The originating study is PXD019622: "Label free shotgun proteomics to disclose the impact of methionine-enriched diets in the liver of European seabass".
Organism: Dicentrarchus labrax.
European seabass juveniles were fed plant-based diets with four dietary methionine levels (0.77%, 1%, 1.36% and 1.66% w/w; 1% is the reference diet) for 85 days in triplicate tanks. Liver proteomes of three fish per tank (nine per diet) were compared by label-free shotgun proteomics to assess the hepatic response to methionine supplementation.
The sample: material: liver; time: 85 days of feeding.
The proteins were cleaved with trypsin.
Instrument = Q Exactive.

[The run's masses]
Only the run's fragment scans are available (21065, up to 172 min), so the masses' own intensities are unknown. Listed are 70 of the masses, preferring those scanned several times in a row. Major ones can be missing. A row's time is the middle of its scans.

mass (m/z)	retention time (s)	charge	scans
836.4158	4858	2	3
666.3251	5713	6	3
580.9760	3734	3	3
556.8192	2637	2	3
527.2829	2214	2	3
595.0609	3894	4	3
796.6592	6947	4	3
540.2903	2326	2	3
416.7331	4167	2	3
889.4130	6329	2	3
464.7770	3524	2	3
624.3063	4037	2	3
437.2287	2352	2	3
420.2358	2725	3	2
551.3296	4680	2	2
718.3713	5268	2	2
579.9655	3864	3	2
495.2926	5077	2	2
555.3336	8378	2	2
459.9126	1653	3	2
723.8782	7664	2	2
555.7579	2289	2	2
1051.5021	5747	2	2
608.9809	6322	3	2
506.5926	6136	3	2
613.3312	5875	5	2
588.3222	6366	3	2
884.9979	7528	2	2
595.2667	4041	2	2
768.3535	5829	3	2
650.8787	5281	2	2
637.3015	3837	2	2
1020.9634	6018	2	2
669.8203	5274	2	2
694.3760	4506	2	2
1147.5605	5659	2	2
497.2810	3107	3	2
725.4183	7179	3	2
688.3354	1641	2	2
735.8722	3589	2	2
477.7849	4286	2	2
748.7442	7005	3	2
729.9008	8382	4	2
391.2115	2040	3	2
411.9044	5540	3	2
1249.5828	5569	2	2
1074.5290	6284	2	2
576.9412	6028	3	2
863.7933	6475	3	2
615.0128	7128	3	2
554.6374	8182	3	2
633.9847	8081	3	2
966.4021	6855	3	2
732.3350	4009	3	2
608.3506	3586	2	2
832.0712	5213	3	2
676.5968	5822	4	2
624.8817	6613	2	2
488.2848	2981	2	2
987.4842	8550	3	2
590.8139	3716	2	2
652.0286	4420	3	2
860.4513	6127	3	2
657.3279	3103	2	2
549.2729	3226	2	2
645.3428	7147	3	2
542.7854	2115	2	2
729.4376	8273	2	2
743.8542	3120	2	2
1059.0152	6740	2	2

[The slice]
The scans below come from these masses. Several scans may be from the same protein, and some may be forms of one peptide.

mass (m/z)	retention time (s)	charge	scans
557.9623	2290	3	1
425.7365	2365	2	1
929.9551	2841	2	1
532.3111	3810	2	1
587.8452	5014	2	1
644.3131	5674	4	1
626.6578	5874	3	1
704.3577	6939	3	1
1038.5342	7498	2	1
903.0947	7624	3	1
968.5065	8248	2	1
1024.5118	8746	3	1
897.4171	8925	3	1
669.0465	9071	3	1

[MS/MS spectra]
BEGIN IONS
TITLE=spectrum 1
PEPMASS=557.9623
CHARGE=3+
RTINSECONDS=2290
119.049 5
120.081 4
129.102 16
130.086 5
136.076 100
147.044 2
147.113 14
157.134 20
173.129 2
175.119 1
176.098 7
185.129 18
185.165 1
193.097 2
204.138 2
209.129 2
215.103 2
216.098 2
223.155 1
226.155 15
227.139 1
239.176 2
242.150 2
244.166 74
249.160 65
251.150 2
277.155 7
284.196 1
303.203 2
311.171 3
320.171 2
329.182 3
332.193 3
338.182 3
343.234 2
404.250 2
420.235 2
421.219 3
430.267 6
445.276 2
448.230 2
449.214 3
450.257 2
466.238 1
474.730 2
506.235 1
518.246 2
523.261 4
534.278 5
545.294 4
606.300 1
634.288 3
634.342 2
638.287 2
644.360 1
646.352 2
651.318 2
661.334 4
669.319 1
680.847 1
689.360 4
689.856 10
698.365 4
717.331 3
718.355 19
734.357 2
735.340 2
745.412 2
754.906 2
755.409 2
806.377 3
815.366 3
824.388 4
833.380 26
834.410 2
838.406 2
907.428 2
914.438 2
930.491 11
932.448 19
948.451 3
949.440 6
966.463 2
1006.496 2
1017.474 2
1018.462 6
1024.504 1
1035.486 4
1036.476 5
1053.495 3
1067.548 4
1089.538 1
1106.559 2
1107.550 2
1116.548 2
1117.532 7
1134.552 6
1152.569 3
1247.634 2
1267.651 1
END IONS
Sequence: YIQSLHGQTVDSVPK [99%]
Assignments: 129.102: y1-H2O, 130.086: y1-NH3, 136.076: imm. Y, 147.113: y1, 215.103: int(VD), 216.098: int(QS), 223.155: int(LH-CO), 226.155: y2-H2O, 227.139: y2-NH3, 242.150: int(IQ), 244.166: y2, 249.160: a2, 251.150: int(LH), 277.155: b2, 311.171: int(IQS-H2O), 320.171: int(SLH-H2O), 329.182: int(IQS), 338.182: int(SLH), 343.234: y3, 430.267: y4, 466.238: int(QSLH), 534.278: y10^2+, 545.294: y5, 634.342: y12^2+, 644.360: y6, 689.360: y13-H2O^2+, 689.856: y13-NH3^2+, 698.365: y13^2+, 745.412: y7, 754.906: y14^2+, 755.409: y14^2+ isotope, 930.491: y9, 1067.548: y10

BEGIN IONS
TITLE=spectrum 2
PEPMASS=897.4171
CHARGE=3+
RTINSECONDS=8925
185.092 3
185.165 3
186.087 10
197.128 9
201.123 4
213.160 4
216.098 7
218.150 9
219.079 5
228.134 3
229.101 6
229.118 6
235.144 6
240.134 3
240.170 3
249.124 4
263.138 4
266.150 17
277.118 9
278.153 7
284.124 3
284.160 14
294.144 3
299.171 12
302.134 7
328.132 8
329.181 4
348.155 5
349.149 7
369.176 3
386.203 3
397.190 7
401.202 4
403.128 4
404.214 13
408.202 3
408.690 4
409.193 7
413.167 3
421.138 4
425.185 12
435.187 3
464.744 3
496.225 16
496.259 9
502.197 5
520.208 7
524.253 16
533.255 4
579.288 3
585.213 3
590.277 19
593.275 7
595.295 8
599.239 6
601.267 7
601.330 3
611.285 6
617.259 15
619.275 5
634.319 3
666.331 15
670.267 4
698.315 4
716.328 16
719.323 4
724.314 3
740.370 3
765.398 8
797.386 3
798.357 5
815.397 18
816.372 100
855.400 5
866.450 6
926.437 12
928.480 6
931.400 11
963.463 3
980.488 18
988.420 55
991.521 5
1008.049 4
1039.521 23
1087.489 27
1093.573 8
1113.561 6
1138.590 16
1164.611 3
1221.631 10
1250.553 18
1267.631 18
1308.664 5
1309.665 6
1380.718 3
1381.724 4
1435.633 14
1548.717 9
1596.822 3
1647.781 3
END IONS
Sequence: C(pyrocam)IAPVSMSDVVLGQYVGDPEGEGEAK [70%]; else another sequence or form [30%]
Assignments: 185.165: int(VL-CO), 186.087: int(GQ), 197.128: int(PV), 201.123: y2-NH3, 213.160: int(VL), 218.150: y2, 219.079: int(SM), 229.101: a2, 235.144: int(YV-CO), 263.138: int(YV), 266.150: int(PVS-H2O), 284.124: int(PEG), 284.160: int(PVS), 299.171: int(LGQ), 302.134: int(SDV), 328.132: b3, 329.181: y3-H2O, 349.149: int(GQY), 369.176: int(VGDP), 386.203: y4-H2O, 397.190: a4, 401.202: int(SDVV), 404.214: y4, 408.690: y8^2+, 413.167: int(PEGE), 421.138: int(SMSD), 425.185: b4, 435.187: int(YVGD), 496.259: a5, 524.253: b5, 533.255: y5, 590.277: y6, 593.275: b6-H2O, 611.285: b6, 617.259: int(PVSMSD), 719.323: y7, 724.314: b7-H2O, 798.357: y8-H2O, 815.397: y16-H2O^2+, 816.372: y8, 931.400: y9, 988.420: y10, 1087.489: y11, 1250.553: y12, 1435.633: y14, 1548.717: y15, 1647.781: y16

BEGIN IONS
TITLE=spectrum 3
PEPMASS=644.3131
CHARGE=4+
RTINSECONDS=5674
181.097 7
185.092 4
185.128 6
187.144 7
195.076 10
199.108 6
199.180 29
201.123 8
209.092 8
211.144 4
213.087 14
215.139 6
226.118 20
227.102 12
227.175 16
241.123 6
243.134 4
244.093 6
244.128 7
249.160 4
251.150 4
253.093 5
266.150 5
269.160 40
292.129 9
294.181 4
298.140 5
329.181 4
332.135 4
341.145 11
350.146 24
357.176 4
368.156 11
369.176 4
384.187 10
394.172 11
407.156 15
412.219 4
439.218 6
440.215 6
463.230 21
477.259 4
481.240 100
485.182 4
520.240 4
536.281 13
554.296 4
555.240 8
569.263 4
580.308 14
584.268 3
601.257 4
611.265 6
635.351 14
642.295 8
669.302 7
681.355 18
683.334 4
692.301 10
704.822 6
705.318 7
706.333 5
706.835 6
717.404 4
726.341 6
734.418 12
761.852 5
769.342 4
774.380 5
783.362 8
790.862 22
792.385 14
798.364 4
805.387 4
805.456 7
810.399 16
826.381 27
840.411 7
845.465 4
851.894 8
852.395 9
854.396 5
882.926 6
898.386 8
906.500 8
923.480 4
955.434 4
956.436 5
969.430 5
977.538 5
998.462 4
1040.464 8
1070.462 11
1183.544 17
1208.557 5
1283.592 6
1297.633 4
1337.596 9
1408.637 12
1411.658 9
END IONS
Sequence: DKPENVDVDRDPAEALETVPDHI [99%]
Assignments: 226.118: b2-H2O, 227.102: b2-NH3, 241.123: y4^2+, 244.128: b2, 251.150: y2-H2O, 269.160: y2, 298.140: int(PAE), 341.145: int(PEN), 350.146: int(PDH), 369.176: int(PAEA), 384.187: y3, 440.215: b8-H2O^2+, 463.230: y4-H2O, 481.240: y4, 555.240: int(PENVD), 580.308: y5, 584.268: b5, 642.295: b11^2+, 681.355: y6, 683.334: b6, 726.341: b13^2+, 790.862: b14^2+, 792.385: y7-H2O, 798.364: b7, 810.399: y7, 826.381: b15^2+, 882.926: b16^2+, 923.480: y8, 1283.592: b11

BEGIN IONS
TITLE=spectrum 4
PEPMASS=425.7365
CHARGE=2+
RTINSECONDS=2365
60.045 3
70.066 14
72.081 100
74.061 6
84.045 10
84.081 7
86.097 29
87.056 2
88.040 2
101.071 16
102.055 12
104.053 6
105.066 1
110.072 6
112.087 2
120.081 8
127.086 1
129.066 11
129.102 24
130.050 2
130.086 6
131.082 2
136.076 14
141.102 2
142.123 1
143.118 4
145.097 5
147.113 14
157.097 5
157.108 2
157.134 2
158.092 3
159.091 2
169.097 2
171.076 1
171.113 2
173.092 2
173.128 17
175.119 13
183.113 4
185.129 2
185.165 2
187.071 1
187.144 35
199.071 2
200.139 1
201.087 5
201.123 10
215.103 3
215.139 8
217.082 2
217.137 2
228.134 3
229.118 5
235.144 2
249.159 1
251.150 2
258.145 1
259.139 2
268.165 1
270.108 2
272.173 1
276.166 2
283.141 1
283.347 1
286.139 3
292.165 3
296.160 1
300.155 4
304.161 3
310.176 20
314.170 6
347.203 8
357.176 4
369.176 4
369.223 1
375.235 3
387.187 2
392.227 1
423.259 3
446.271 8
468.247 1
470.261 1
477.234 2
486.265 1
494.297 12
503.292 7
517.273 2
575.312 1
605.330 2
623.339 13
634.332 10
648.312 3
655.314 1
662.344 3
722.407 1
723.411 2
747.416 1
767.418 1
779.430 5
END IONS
Sequence: AGVEALYK [99%]
Assignments: 72.081: imm. V, 84.045: imm. E-H2O, 84.081: imm. K-NH3, 86.097: imm. L/I, 101.071: a2, 102.055: imm. E, 129.066: b2, 129.102: y1-H2O, 130.086: y1-NH3, 136.076: imm. Y, 147.113: y1, 157.097: int(GV), 157.134: int(AL-CO), 173.092: int(EA-CO), 185.129: int(AL), 200.139: a3, 201.087: int(EA), 201.123: int(VE-CO), 228.134: b3, 229.118: int(VE), 286.139: int(GVE), 292.165: y2-H2O, 296.160: int(EAL-H2O), 300.155: int(VEA), 310.176: y2, 314.170: int(EAL), 357.176: b4, 423.259: y3, 477.234: int(EALY), 494.297: y4, 605.330: y5-H2O, 623.339: y5, 722.407: y6, 779.430: y7

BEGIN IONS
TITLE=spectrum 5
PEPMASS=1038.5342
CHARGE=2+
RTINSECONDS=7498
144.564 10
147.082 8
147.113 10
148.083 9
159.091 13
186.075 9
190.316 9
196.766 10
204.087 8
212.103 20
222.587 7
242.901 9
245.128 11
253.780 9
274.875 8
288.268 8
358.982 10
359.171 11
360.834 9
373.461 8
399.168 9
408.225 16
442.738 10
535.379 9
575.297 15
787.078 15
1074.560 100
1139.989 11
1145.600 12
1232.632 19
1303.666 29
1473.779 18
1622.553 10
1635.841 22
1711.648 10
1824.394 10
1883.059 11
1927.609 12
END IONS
Sequence: FPNPFGLASAPPTTSTAMIR [90%]
Assignments: 245.128: b2, 359.171: b3, 1074.560: y10, 1145.600: y11, 1232.632: y12, 1303.666: y13, 1473.779: y15

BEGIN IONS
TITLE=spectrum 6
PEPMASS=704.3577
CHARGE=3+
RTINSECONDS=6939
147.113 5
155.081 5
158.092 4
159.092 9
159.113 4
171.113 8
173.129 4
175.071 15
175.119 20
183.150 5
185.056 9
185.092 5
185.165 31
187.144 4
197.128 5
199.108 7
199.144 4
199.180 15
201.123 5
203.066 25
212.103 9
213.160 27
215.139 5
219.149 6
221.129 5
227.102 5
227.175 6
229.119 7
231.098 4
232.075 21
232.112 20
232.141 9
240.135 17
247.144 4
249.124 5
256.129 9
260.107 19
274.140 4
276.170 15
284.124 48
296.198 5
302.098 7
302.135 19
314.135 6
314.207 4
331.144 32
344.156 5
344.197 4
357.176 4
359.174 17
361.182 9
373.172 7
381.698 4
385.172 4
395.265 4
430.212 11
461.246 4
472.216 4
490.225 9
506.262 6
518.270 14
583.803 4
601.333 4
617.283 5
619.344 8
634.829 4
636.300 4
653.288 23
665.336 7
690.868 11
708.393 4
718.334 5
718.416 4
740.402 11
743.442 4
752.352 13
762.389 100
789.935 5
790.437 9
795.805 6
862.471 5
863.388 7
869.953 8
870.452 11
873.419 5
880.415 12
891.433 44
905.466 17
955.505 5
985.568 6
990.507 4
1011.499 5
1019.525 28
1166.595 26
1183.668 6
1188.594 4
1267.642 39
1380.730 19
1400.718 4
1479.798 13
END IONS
Sequence: DSVAC(cam)VVLTFKEPFGTQGR [99%]
Assignments: 158.092: y1-NH3, 171.113: int(VA), 175.071: a2, 175.119: y1, 185.056: b2-H2O, 185.165: int(VL-CO), 187.144: int(LT-CO), 197.128: int(LT-H2O), 199.108: int(EP-CO), 199.144: int(VV), 203.066: b2, 213.160: int(VL), 215.139: int(LT), 221.129: int(TF-CO), 227.102: int(EP), 232.075: int(AC(cam)), 232.112: int(C(cam)V-CO), 232.141: y2, 249.124: int(TF), 260.107: int(C(cam)V), 274.140: a3, 276.170: int(FK), 284.124: b3-H2O, 296.198: int(VLT-H2O), 302.135: b3, 314.207: int(VLT), 331.144: int(VAC(cam)), 344.156: int(GTQG), 359.174: int(C(cam)VV), 373.172: b4, 381.698: y7^2+, 430.212: int(VAC(cam)V), 461.246: y4, 506.262: int(TFKE), 518.270: y5, 583.803: y10^2+, 665.336: y6, 690.868: y12^2+, 740.402: y13^2+, 762.389: y7, 789.935: y14^2+, 790.437: y14^2+ isotope, 869.953: y15^2+, 870.452: y15^2+ isotope, 873.419: y8-H2O, 891.433: y8, 905.466: y16^2+, 1019.525: y9, 1166.595: y10, 1267.642: y11, 1380.730: y12, 1479.798: y13

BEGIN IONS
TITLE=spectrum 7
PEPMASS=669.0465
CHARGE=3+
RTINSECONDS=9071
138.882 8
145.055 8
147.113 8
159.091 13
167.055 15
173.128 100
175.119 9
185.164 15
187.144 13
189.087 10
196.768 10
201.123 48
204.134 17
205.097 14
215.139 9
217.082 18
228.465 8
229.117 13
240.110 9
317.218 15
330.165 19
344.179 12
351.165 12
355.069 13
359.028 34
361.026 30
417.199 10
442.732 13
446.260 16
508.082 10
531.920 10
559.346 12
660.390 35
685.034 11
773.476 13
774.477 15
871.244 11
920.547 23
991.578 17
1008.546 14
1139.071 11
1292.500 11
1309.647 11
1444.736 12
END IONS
Sequence: SITDIVLNGTAFITLELGK [99%]
Assignments: 147.113: y1, 173.128: a2, 187.144: int(IT-CO), 189.087: int(TD-CO), 201.123: b2, 204.134: y2, 215.139: int(IT), 217.082: int(TD), 229.117: int(DI), 317.218: y3, 330.165: int(ITD), 344.179: int(TLE), 417.199: b4, 446.260: y4, 559.346: y5, 660.390: y6, 773.476: y7, 920.547: y8, 991.578: y9

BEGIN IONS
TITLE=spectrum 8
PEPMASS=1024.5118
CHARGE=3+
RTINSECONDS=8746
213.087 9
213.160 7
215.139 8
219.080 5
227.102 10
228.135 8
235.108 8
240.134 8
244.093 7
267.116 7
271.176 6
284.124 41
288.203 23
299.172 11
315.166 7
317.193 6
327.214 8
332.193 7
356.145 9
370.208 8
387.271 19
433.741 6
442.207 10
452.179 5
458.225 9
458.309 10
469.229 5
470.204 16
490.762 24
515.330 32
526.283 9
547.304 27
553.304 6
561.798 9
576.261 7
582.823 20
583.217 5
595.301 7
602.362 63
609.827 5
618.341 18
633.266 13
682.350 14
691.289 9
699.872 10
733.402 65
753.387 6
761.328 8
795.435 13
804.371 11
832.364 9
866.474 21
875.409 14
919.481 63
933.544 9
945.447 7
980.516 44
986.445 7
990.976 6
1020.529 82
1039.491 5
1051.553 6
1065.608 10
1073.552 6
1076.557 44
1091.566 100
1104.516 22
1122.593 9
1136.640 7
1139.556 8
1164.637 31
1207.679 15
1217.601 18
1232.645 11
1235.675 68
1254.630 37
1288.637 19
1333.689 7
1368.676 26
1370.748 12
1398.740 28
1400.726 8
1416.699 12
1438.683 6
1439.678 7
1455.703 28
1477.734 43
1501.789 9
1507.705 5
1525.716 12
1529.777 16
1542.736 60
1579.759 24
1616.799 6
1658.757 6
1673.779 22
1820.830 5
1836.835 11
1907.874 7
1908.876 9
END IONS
Sequence: LGRPEEIANLAAYMSSNYATWMSGAVIR [99%]
Assignments: 213.160: int(VI), 219.080: int(MS), 227.102: int(PE), 228.135: int(NL), 235.108: int(AY), 271.176: y2-NH3, 288.203: y2, 299.172: int(IAN), 315.166: int(SGAV), 327.214: b3, 356.145: int(PEE), 370.208: int(ANLA), 387.271: y3, 433.741: b8^2+, 452.179: int(SSNY), 458.309: y4, 469.229: int(PEEI), 490.762: b9^2+, 515.330: y5, 547.304: b10^2+, 553.304: b5, 582.823: b11^2+, 602.362: y6, 609.827: b12-NH3^2+, 618.341: b12^2+, 682.350: b6, 699.872: b13^2+, 733.402: y7, 795.435: b7, 866.474: b8, 919.481: y8, 980.516: b9, 990.976: b18^2+, 1020.529: y9, 1073.552: y10-H2O, 1091.566: y10, 1136.640: a11, 1164.637: b11, 1207.679: a12, 1235.675: b12, 1254.630: y11, 1368.676: y12, 1370.748: a13, 1398.740: b13, 1438.683: y13-NH3, 1439.678: y13-NH3 isotope, 1455.703: y13, 1501.789: a14, 1525.716: y14-NH3, 1529.777: b14, 1542.736: y14, 1616.799: b15, 1673.779: y15, 1836.835: y16, 1907.874: y17, 1908.876: y17 isotope

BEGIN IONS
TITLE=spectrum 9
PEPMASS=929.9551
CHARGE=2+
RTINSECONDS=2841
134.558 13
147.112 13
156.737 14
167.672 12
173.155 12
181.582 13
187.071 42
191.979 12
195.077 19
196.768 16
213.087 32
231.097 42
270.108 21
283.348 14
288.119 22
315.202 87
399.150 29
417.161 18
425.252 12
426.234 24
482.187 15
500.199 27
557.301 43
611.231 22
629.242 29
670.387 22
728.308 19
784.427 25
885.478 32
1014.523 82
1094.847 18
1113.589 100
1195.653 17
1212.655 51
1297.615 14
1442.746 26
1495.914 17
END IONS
Sequence: ETGETEVVETNINQPAK [99%]
Assignments: 147.112: y1, 187.071: int(GE), 213.087: b2-H2O, 231.097: b2, 270.108: b3-H2O, 288.119: b3, 315.202: y3, 399.150: b4-H2O, 417.161: b4, 425.252: y4-H2O, 426.234: y4-NH3, 500.199: b5-H2O, 557.301: y5, 629.242: b6-H2O, 670.387: y6, 728.308: b7-H2O, 784.427: y7, 885.478: y8, 1014.523: y9, 1113.589: y10, 1212.655: y11, 1442.746: y13

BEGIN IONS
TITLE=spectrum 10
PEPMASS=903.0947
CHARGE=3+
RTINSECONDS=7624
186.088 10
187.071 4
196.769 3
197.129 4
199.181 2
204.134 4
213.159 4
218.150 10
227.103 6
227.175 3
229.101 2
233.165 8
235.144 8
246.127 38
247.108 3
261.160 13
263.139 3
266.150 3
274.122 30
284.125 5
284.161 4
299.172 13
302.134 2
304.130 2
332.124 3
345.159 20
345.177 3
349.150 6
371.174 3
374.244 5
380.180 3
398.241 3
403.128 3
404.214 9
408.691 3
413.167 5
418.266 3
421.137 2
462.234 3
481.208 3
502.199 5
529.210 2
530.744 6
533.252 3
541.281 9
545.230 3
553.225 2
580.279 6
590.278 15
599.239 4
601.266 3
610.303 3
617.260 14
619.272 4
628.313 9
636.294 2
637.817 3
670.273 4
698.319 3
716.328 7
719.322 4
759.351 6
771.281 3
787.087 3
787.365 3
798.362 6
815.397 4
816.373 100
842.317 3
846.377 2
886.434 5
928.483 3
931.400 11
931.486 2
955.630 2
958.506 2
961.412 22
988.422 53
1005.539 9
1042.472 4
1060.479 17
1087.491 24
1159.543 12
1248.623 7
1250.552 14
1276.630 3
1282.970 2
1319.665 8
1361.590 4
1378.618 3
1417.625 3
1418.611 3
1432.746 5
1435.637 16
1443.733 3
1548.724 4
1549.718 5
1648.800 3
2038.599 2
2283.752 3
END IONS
Sequence: C(cam)IAPVSMSDVVLGQYVGDPEGEGEAK [99%]
Assignments: 186.088: int(GQ), 187.071: int(EG), 197.129: int(PV), 213.159: int(VL), 218.150: y2, 227.103: int(PE), 235.144: int(YV-CO), 246.127: a2, 263.139: int(YV), 266.150: int(PVS-H2O), 274.122: b2, 284.125: int(PEG), 284.161: int(PVS), 299.172: int(LGQ), 302.134: int(SDV), 345.159: b3, 349.150: int(GQY), 398.241: int(VLGQ), 404.214: y4, 408.691: y8^2+, 413.167: int(PEGE), 421.137: int(SMSD), 462.234: int(LGQY), 533.252: y5, 541.281: b5, 590.278: y6, 610.303: b6-H2O, 617.260: int(PVSMSD), 628.313: b6, 719.322: y7, 759.351: b7, 798.362: y8-H2O, 815.397: y16-H2O^2+, 816.373: y8, 846.377: b8, 931.400: y9, 961.412: b9, 988.422: y10, 1042.472: b10-H2O, 1060.479: b10, 1087.491: y11, 1159.543: b11, 1250.552: y12, 1361.590: y13-NH3, 1378.618: y13, 1417.625: y14-H2O, 1418.611: y14-NH3, 1435.637: y14, 1548.724: y15, 1549.718: y15 isotope

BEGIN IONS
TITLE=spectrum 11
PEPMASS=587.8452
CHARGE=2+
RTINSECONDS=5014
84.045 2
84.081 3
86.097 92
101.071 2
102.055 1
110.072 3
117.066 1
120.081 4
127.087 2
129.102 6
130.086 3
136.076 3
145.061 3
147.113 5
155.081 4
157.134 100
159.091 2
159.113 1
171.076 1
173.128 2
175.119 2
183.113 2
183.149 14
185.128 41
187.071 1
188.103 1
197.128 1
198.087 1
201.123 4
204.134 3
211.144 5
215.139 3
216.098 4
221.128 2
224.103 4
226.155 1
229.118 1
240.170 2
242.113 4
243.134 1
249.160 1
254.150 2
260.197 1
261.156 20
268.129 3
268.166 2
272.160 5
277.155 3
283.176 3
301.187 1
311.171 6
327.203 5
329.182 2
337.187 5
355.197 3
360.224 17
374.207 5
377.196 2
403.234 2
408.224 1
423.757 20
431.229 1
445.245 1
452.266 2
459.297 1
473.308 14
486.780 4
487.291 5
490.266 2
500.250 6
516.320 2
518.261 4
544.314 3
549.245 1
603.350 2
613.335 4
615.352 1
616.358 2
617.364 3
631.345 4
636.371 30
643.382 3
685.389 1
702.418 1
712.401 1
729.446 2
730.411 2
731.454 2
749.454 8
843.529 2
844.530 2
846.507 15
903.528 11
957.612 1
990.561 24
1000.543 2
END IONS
Sequence: ALSGPIYLVGGK [99%]
Assignments: 84.081: imm. K-NH3, 86.097: imm. L/I, 117.066: int(SG-CO), 127.087: int(GP-CO), 129.102: y1-H2O, 130.086: y1-NH3, 136.076: imm. Y, 145.061: int(SG), 147.113: y1, 155.081: int(GP), 157.134: a2, 173.128: int(LS-CO), 183.113: int(LS-H2O), 183.149: int(PI-CO), 185.128: b2, 201.123: int(LS), 204.134: y2, 211.144: int(PI), 224.103: int(SGP-H2O), 242.113: int(SGP), 249.160: int(IY-CO), 254.150: b3-H2O, 261.156: y3, 268.166: int(GPI), 272.160: b3, 277.155: int(IY), 301.187: a4, 311.171: b4-H2O, 327.203: int(LVGG), 329.182: b4, 355.197: int(LSGP), 360.224: y4, 374.207: int(PIY), 408.224: b5-H2O, 423.757: y8^2+, 431.229: int(GPIY), 452.266: y9^2+, 473.308: y5, 486.780: y10-H2O^2+, 487.291: int(PIYL), 636.371: y6, 643.382: int(PIYLVG), 749.454: y7, 846.507: y8, 903.528: y9, 990.561: y10

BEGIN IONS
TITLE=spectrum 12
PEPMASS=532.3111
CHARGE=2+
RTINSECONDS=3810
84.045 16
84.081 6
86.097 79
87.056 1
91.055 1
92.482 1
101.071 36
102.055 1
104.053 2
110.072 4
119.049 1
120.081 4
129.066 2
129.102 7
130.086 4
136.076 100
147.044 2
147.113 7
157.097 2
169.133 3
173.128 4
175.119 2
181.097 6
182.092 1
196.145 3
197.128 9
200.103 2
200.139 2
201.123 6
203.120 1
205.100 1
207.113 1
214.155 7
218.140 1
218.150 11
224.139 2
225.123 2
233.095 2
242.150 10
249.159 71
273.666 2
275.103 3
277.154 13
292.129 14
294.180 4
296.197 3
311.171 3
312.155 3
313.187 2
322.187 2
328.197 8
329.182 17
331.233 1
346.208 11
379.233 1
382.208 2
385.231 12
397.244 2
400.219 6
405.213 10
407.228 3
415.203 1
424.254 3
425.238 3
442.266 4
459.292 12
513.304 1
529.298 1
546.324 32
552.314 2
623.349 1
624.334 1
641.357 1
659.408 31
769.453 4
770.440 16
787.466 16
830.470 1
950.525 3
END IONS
Sequence: LYQISLQAK [99%]
Assignments: 84.045: imm. Q-NH3, 84.081: imm. K-NH3, 86.097: imm. L/I, 101.071: imm. Q, 129.102: y1-H2O, 130.086: y1-NH3, 136.076: imm. Y, 147.113: y1, 200.103: int(QA), 200.139: y2-H2O, 201.123: y2-NH3, 214.155: int(QI-CO), 218.150: y2, 242.150: int(QI), 249.159: a2, 273.666: y5^2+, 277.154: b2, 292.129: int(YQ), 313.187: int(LQA), 328.197: y3-H2O, 329.182: y3-NH3, 346.208: y3, 385.231: y7-H2O^2+, 400.219: int(SLQA), 405.213: b3, 442.266: y4-NH3, 459.292: y4, 529.298: y5-NH3, 546.324: y5, 659.408: y6, 769.453: y7-H2O, 770.440: y7-NH3, 787.466: y7, 950.525: y8

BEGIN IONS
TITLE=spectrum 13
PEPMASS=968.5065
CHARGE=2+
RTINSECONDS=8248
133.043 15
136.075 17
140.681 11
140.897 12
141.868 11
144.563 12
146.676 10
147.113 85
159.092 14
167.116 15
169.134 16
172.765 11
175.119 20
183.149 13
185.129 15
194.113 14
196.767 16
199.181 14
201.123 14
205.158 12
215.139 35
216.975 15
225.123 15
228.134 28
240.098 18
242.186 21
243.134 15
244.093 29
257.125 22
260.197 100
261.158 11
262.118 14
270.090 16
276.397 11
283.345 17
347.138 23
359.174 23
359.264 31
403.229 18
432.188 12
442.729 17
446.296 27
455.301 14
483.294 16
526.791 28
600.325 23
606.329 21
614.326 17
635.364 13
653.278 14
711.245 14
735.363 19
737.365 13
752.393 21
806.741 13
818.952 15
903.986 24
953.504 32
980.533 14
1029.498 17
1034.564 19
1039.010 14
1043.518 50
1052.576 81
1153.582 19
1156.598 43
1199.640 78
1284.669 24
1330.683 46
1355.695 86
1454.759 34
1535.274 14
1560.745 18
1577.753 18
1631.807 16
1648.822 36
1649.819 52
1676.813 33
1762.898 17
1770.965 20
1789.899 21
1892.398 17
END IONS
Sequence: ELNTRPLEVFMC(cam)SVLK [99%]
Assignments: 133.043: imm. C(cam), 147.113: y1, 215.139: a2, 225.123: b2-H2O, 228.134: int(LN), 242.186: y2-H2O, 243.134: b2, 260.197: y2, 347.138: int(C(cam)SV), 359.264: y3, 446.296: y4, 526.791: b9^2+, 600.325: b10^2+, 606.329: y5, 614.326: b5, 737.365: y6, 903.986: y15^2+, 953.504: b8, 1034.564: b9-H2O, 1052.576: b9, 1199.640: b10, 1330.683: b11, 1577.753: b13, 1648.822: a14, 1649.819: a14 isotope, 1676.813: b14, 1789.899: b15

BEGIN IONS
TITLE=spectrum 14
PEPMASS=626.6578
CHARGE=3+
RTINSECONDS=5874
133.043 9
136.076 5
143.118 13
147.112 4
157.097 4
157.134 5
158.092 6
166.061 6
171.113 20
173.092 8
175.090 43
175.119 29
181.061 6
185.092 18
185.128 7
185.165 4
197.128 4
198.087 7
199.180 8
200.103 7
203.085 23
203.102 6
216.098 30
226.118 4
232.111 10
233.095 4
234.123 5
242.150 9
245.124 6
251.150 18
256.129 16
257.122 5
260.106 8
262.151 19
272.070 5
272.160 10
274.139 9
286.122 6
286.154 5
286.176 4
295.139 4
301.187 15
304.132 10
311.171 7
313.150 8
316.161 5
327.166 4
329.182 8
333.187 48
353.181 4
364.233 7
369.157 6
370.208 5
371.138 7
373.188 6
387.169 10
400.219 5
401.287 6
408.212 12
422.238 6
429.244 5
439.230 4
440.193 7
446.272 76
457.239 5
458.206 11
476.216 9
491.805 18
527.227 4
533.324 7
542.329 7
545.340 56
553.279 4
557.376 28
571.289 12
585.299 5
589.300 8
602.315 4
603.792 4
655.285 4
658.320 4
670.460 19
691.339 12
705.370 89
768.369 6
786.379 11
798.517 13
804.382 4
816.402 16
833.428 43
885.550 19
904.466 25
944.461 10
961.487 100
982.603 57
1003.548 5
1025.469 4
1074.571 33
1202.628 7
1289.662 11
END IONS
Sequence: AMTTALSQLGAQC(cam)VIASR [99%]
Assignments: 133.043: imm. C(cam), 143.118: int(LG-CO), 157.134: int(AL-CO), 158.092: y1-NH3, 171.113: int(LG), 173.092: int(TA), 175.090: a2, 175.119: y1, 185.092: int(TT-H2O), 185.128: int(AL), 198.087: int(SQ-H2O), 200.103: int(AQ), 203.085: b2, 203.102: int(TT), 216.098: int(SQ), 232.111: int(C(cam)V-CO), 233.095: int(MT), 242.150: int(QL), 245.124: y2-NH3, 256.129: int(TTA-H2O), 257.122: int(GAQ), 260.106: int(C(cam)V), 262.151: y2, 272.160: int(ALS), 274.139: int(TTA), 286.122: b3-H2O, 286.176: int(TAL), 304.132: b3, 311.171: int(LSQ-H2O), 316.161: y3-NH3, 329.182: int(LSQ), 333.187: y3, 370.208: int(QLGA), 373.188: int(C(cam)VI), 387.169: b4-H2O, 400.219: int(ALSQ), 408.212: y7-H2O^2+, 429.244: y4-NH3, 446.272: y4, 458.206: b5-H2O, 476.216: b5, 545.340: y5, 571.289: b6-H2O, 589.300: b6, 658.320: b7-H2O, 705.370: y6, 786.379: b8-H2O, 816.402: y7-NH3, 833.428: y7, 904.466: y8, 944.461: y9-NH3, 961.487: y9, 1074.571: y10, 1202.628: y11, 1289.662: y12

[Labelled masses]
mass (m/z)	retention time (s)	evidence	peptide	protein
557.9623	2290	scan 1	YIQSLHGQTVDSVPK	dpydb
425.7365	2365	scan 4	AGVEALYK	decr1
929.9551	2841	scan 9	ETGETEVVETNINQPAK	dpydb
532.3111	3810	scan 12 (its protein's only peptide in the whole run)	LYQISLQAK	Abhydrolase domain-containing protein 12 (A0A8C4NZ91) (rests on one peptide)
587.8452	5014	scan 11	ALSGPIYLVGGK	gsta.1
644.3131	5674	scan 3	DKPENVDVDRDPAEALETVPDHI	6-phosphofructo-2-kinase domain-containing protein (A0A8P4FVF3)
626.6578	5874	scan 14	AMTTALSQLGAQC(cam)VIASR	decr1
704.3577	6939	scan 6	DSVAC(cam)VVLTFKEPFGTQGR	Glucose-6-phosphate 1-dehydrogenase (A0A8C4NZR9)
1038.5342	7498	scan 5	FPNPFGLASAPPTTSTAMIR	dpydb
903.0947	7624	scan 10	C(cam)IAPVSMSDVVLGQYVGDPEGEGEAK	Glucose-6-phosphate 1-dehydrogenase (A0A8C4NZR9)
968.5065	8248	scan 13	ELNTRPLEVFMC(cam)SVLK	sar1b
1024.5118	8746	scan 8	LGRPEEIANLAAYMSSNYATWMSGAVIR	decr1
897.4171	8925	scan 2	C(pyrocam)IAPVSMSDVVLGQYVGDPEGEGEAK (uncertain)	Glucose-6-phosphate 1-dehydrogenase (A0A8C4NZR9), if the peptide is right
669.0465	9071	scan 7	SITDIVLNGTAFITLELGK	decr1

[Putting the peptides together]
- Scans 1, 5 and 9: 3 peptides of Dihydropyrimidine dehydrogenase [NADP(+)] (dpydb, A0A8C4DAH5). These scans cover residues 503-517, 539-558 and 895-911 of its 1025 residues.
- Scans 4, 7, 8 and 14: 4 peptides of 2,4-dienoyl-CoA reductase [(3E)-enoyl-CoA-producing], mitochondrial (decr1, A0A8P4KTI0). These scans cover residues 87-104, 176-194, 228-235 and 284-311 of its 348 residues.
- Scans 6 and 10: 2 peptides of Glucose-6-phosphate 1-dehydrogenase (A0A8C4NZR9). These scans cover residues 255-273 and 321-346 of its 542 residues. Scan 2 may belong here too.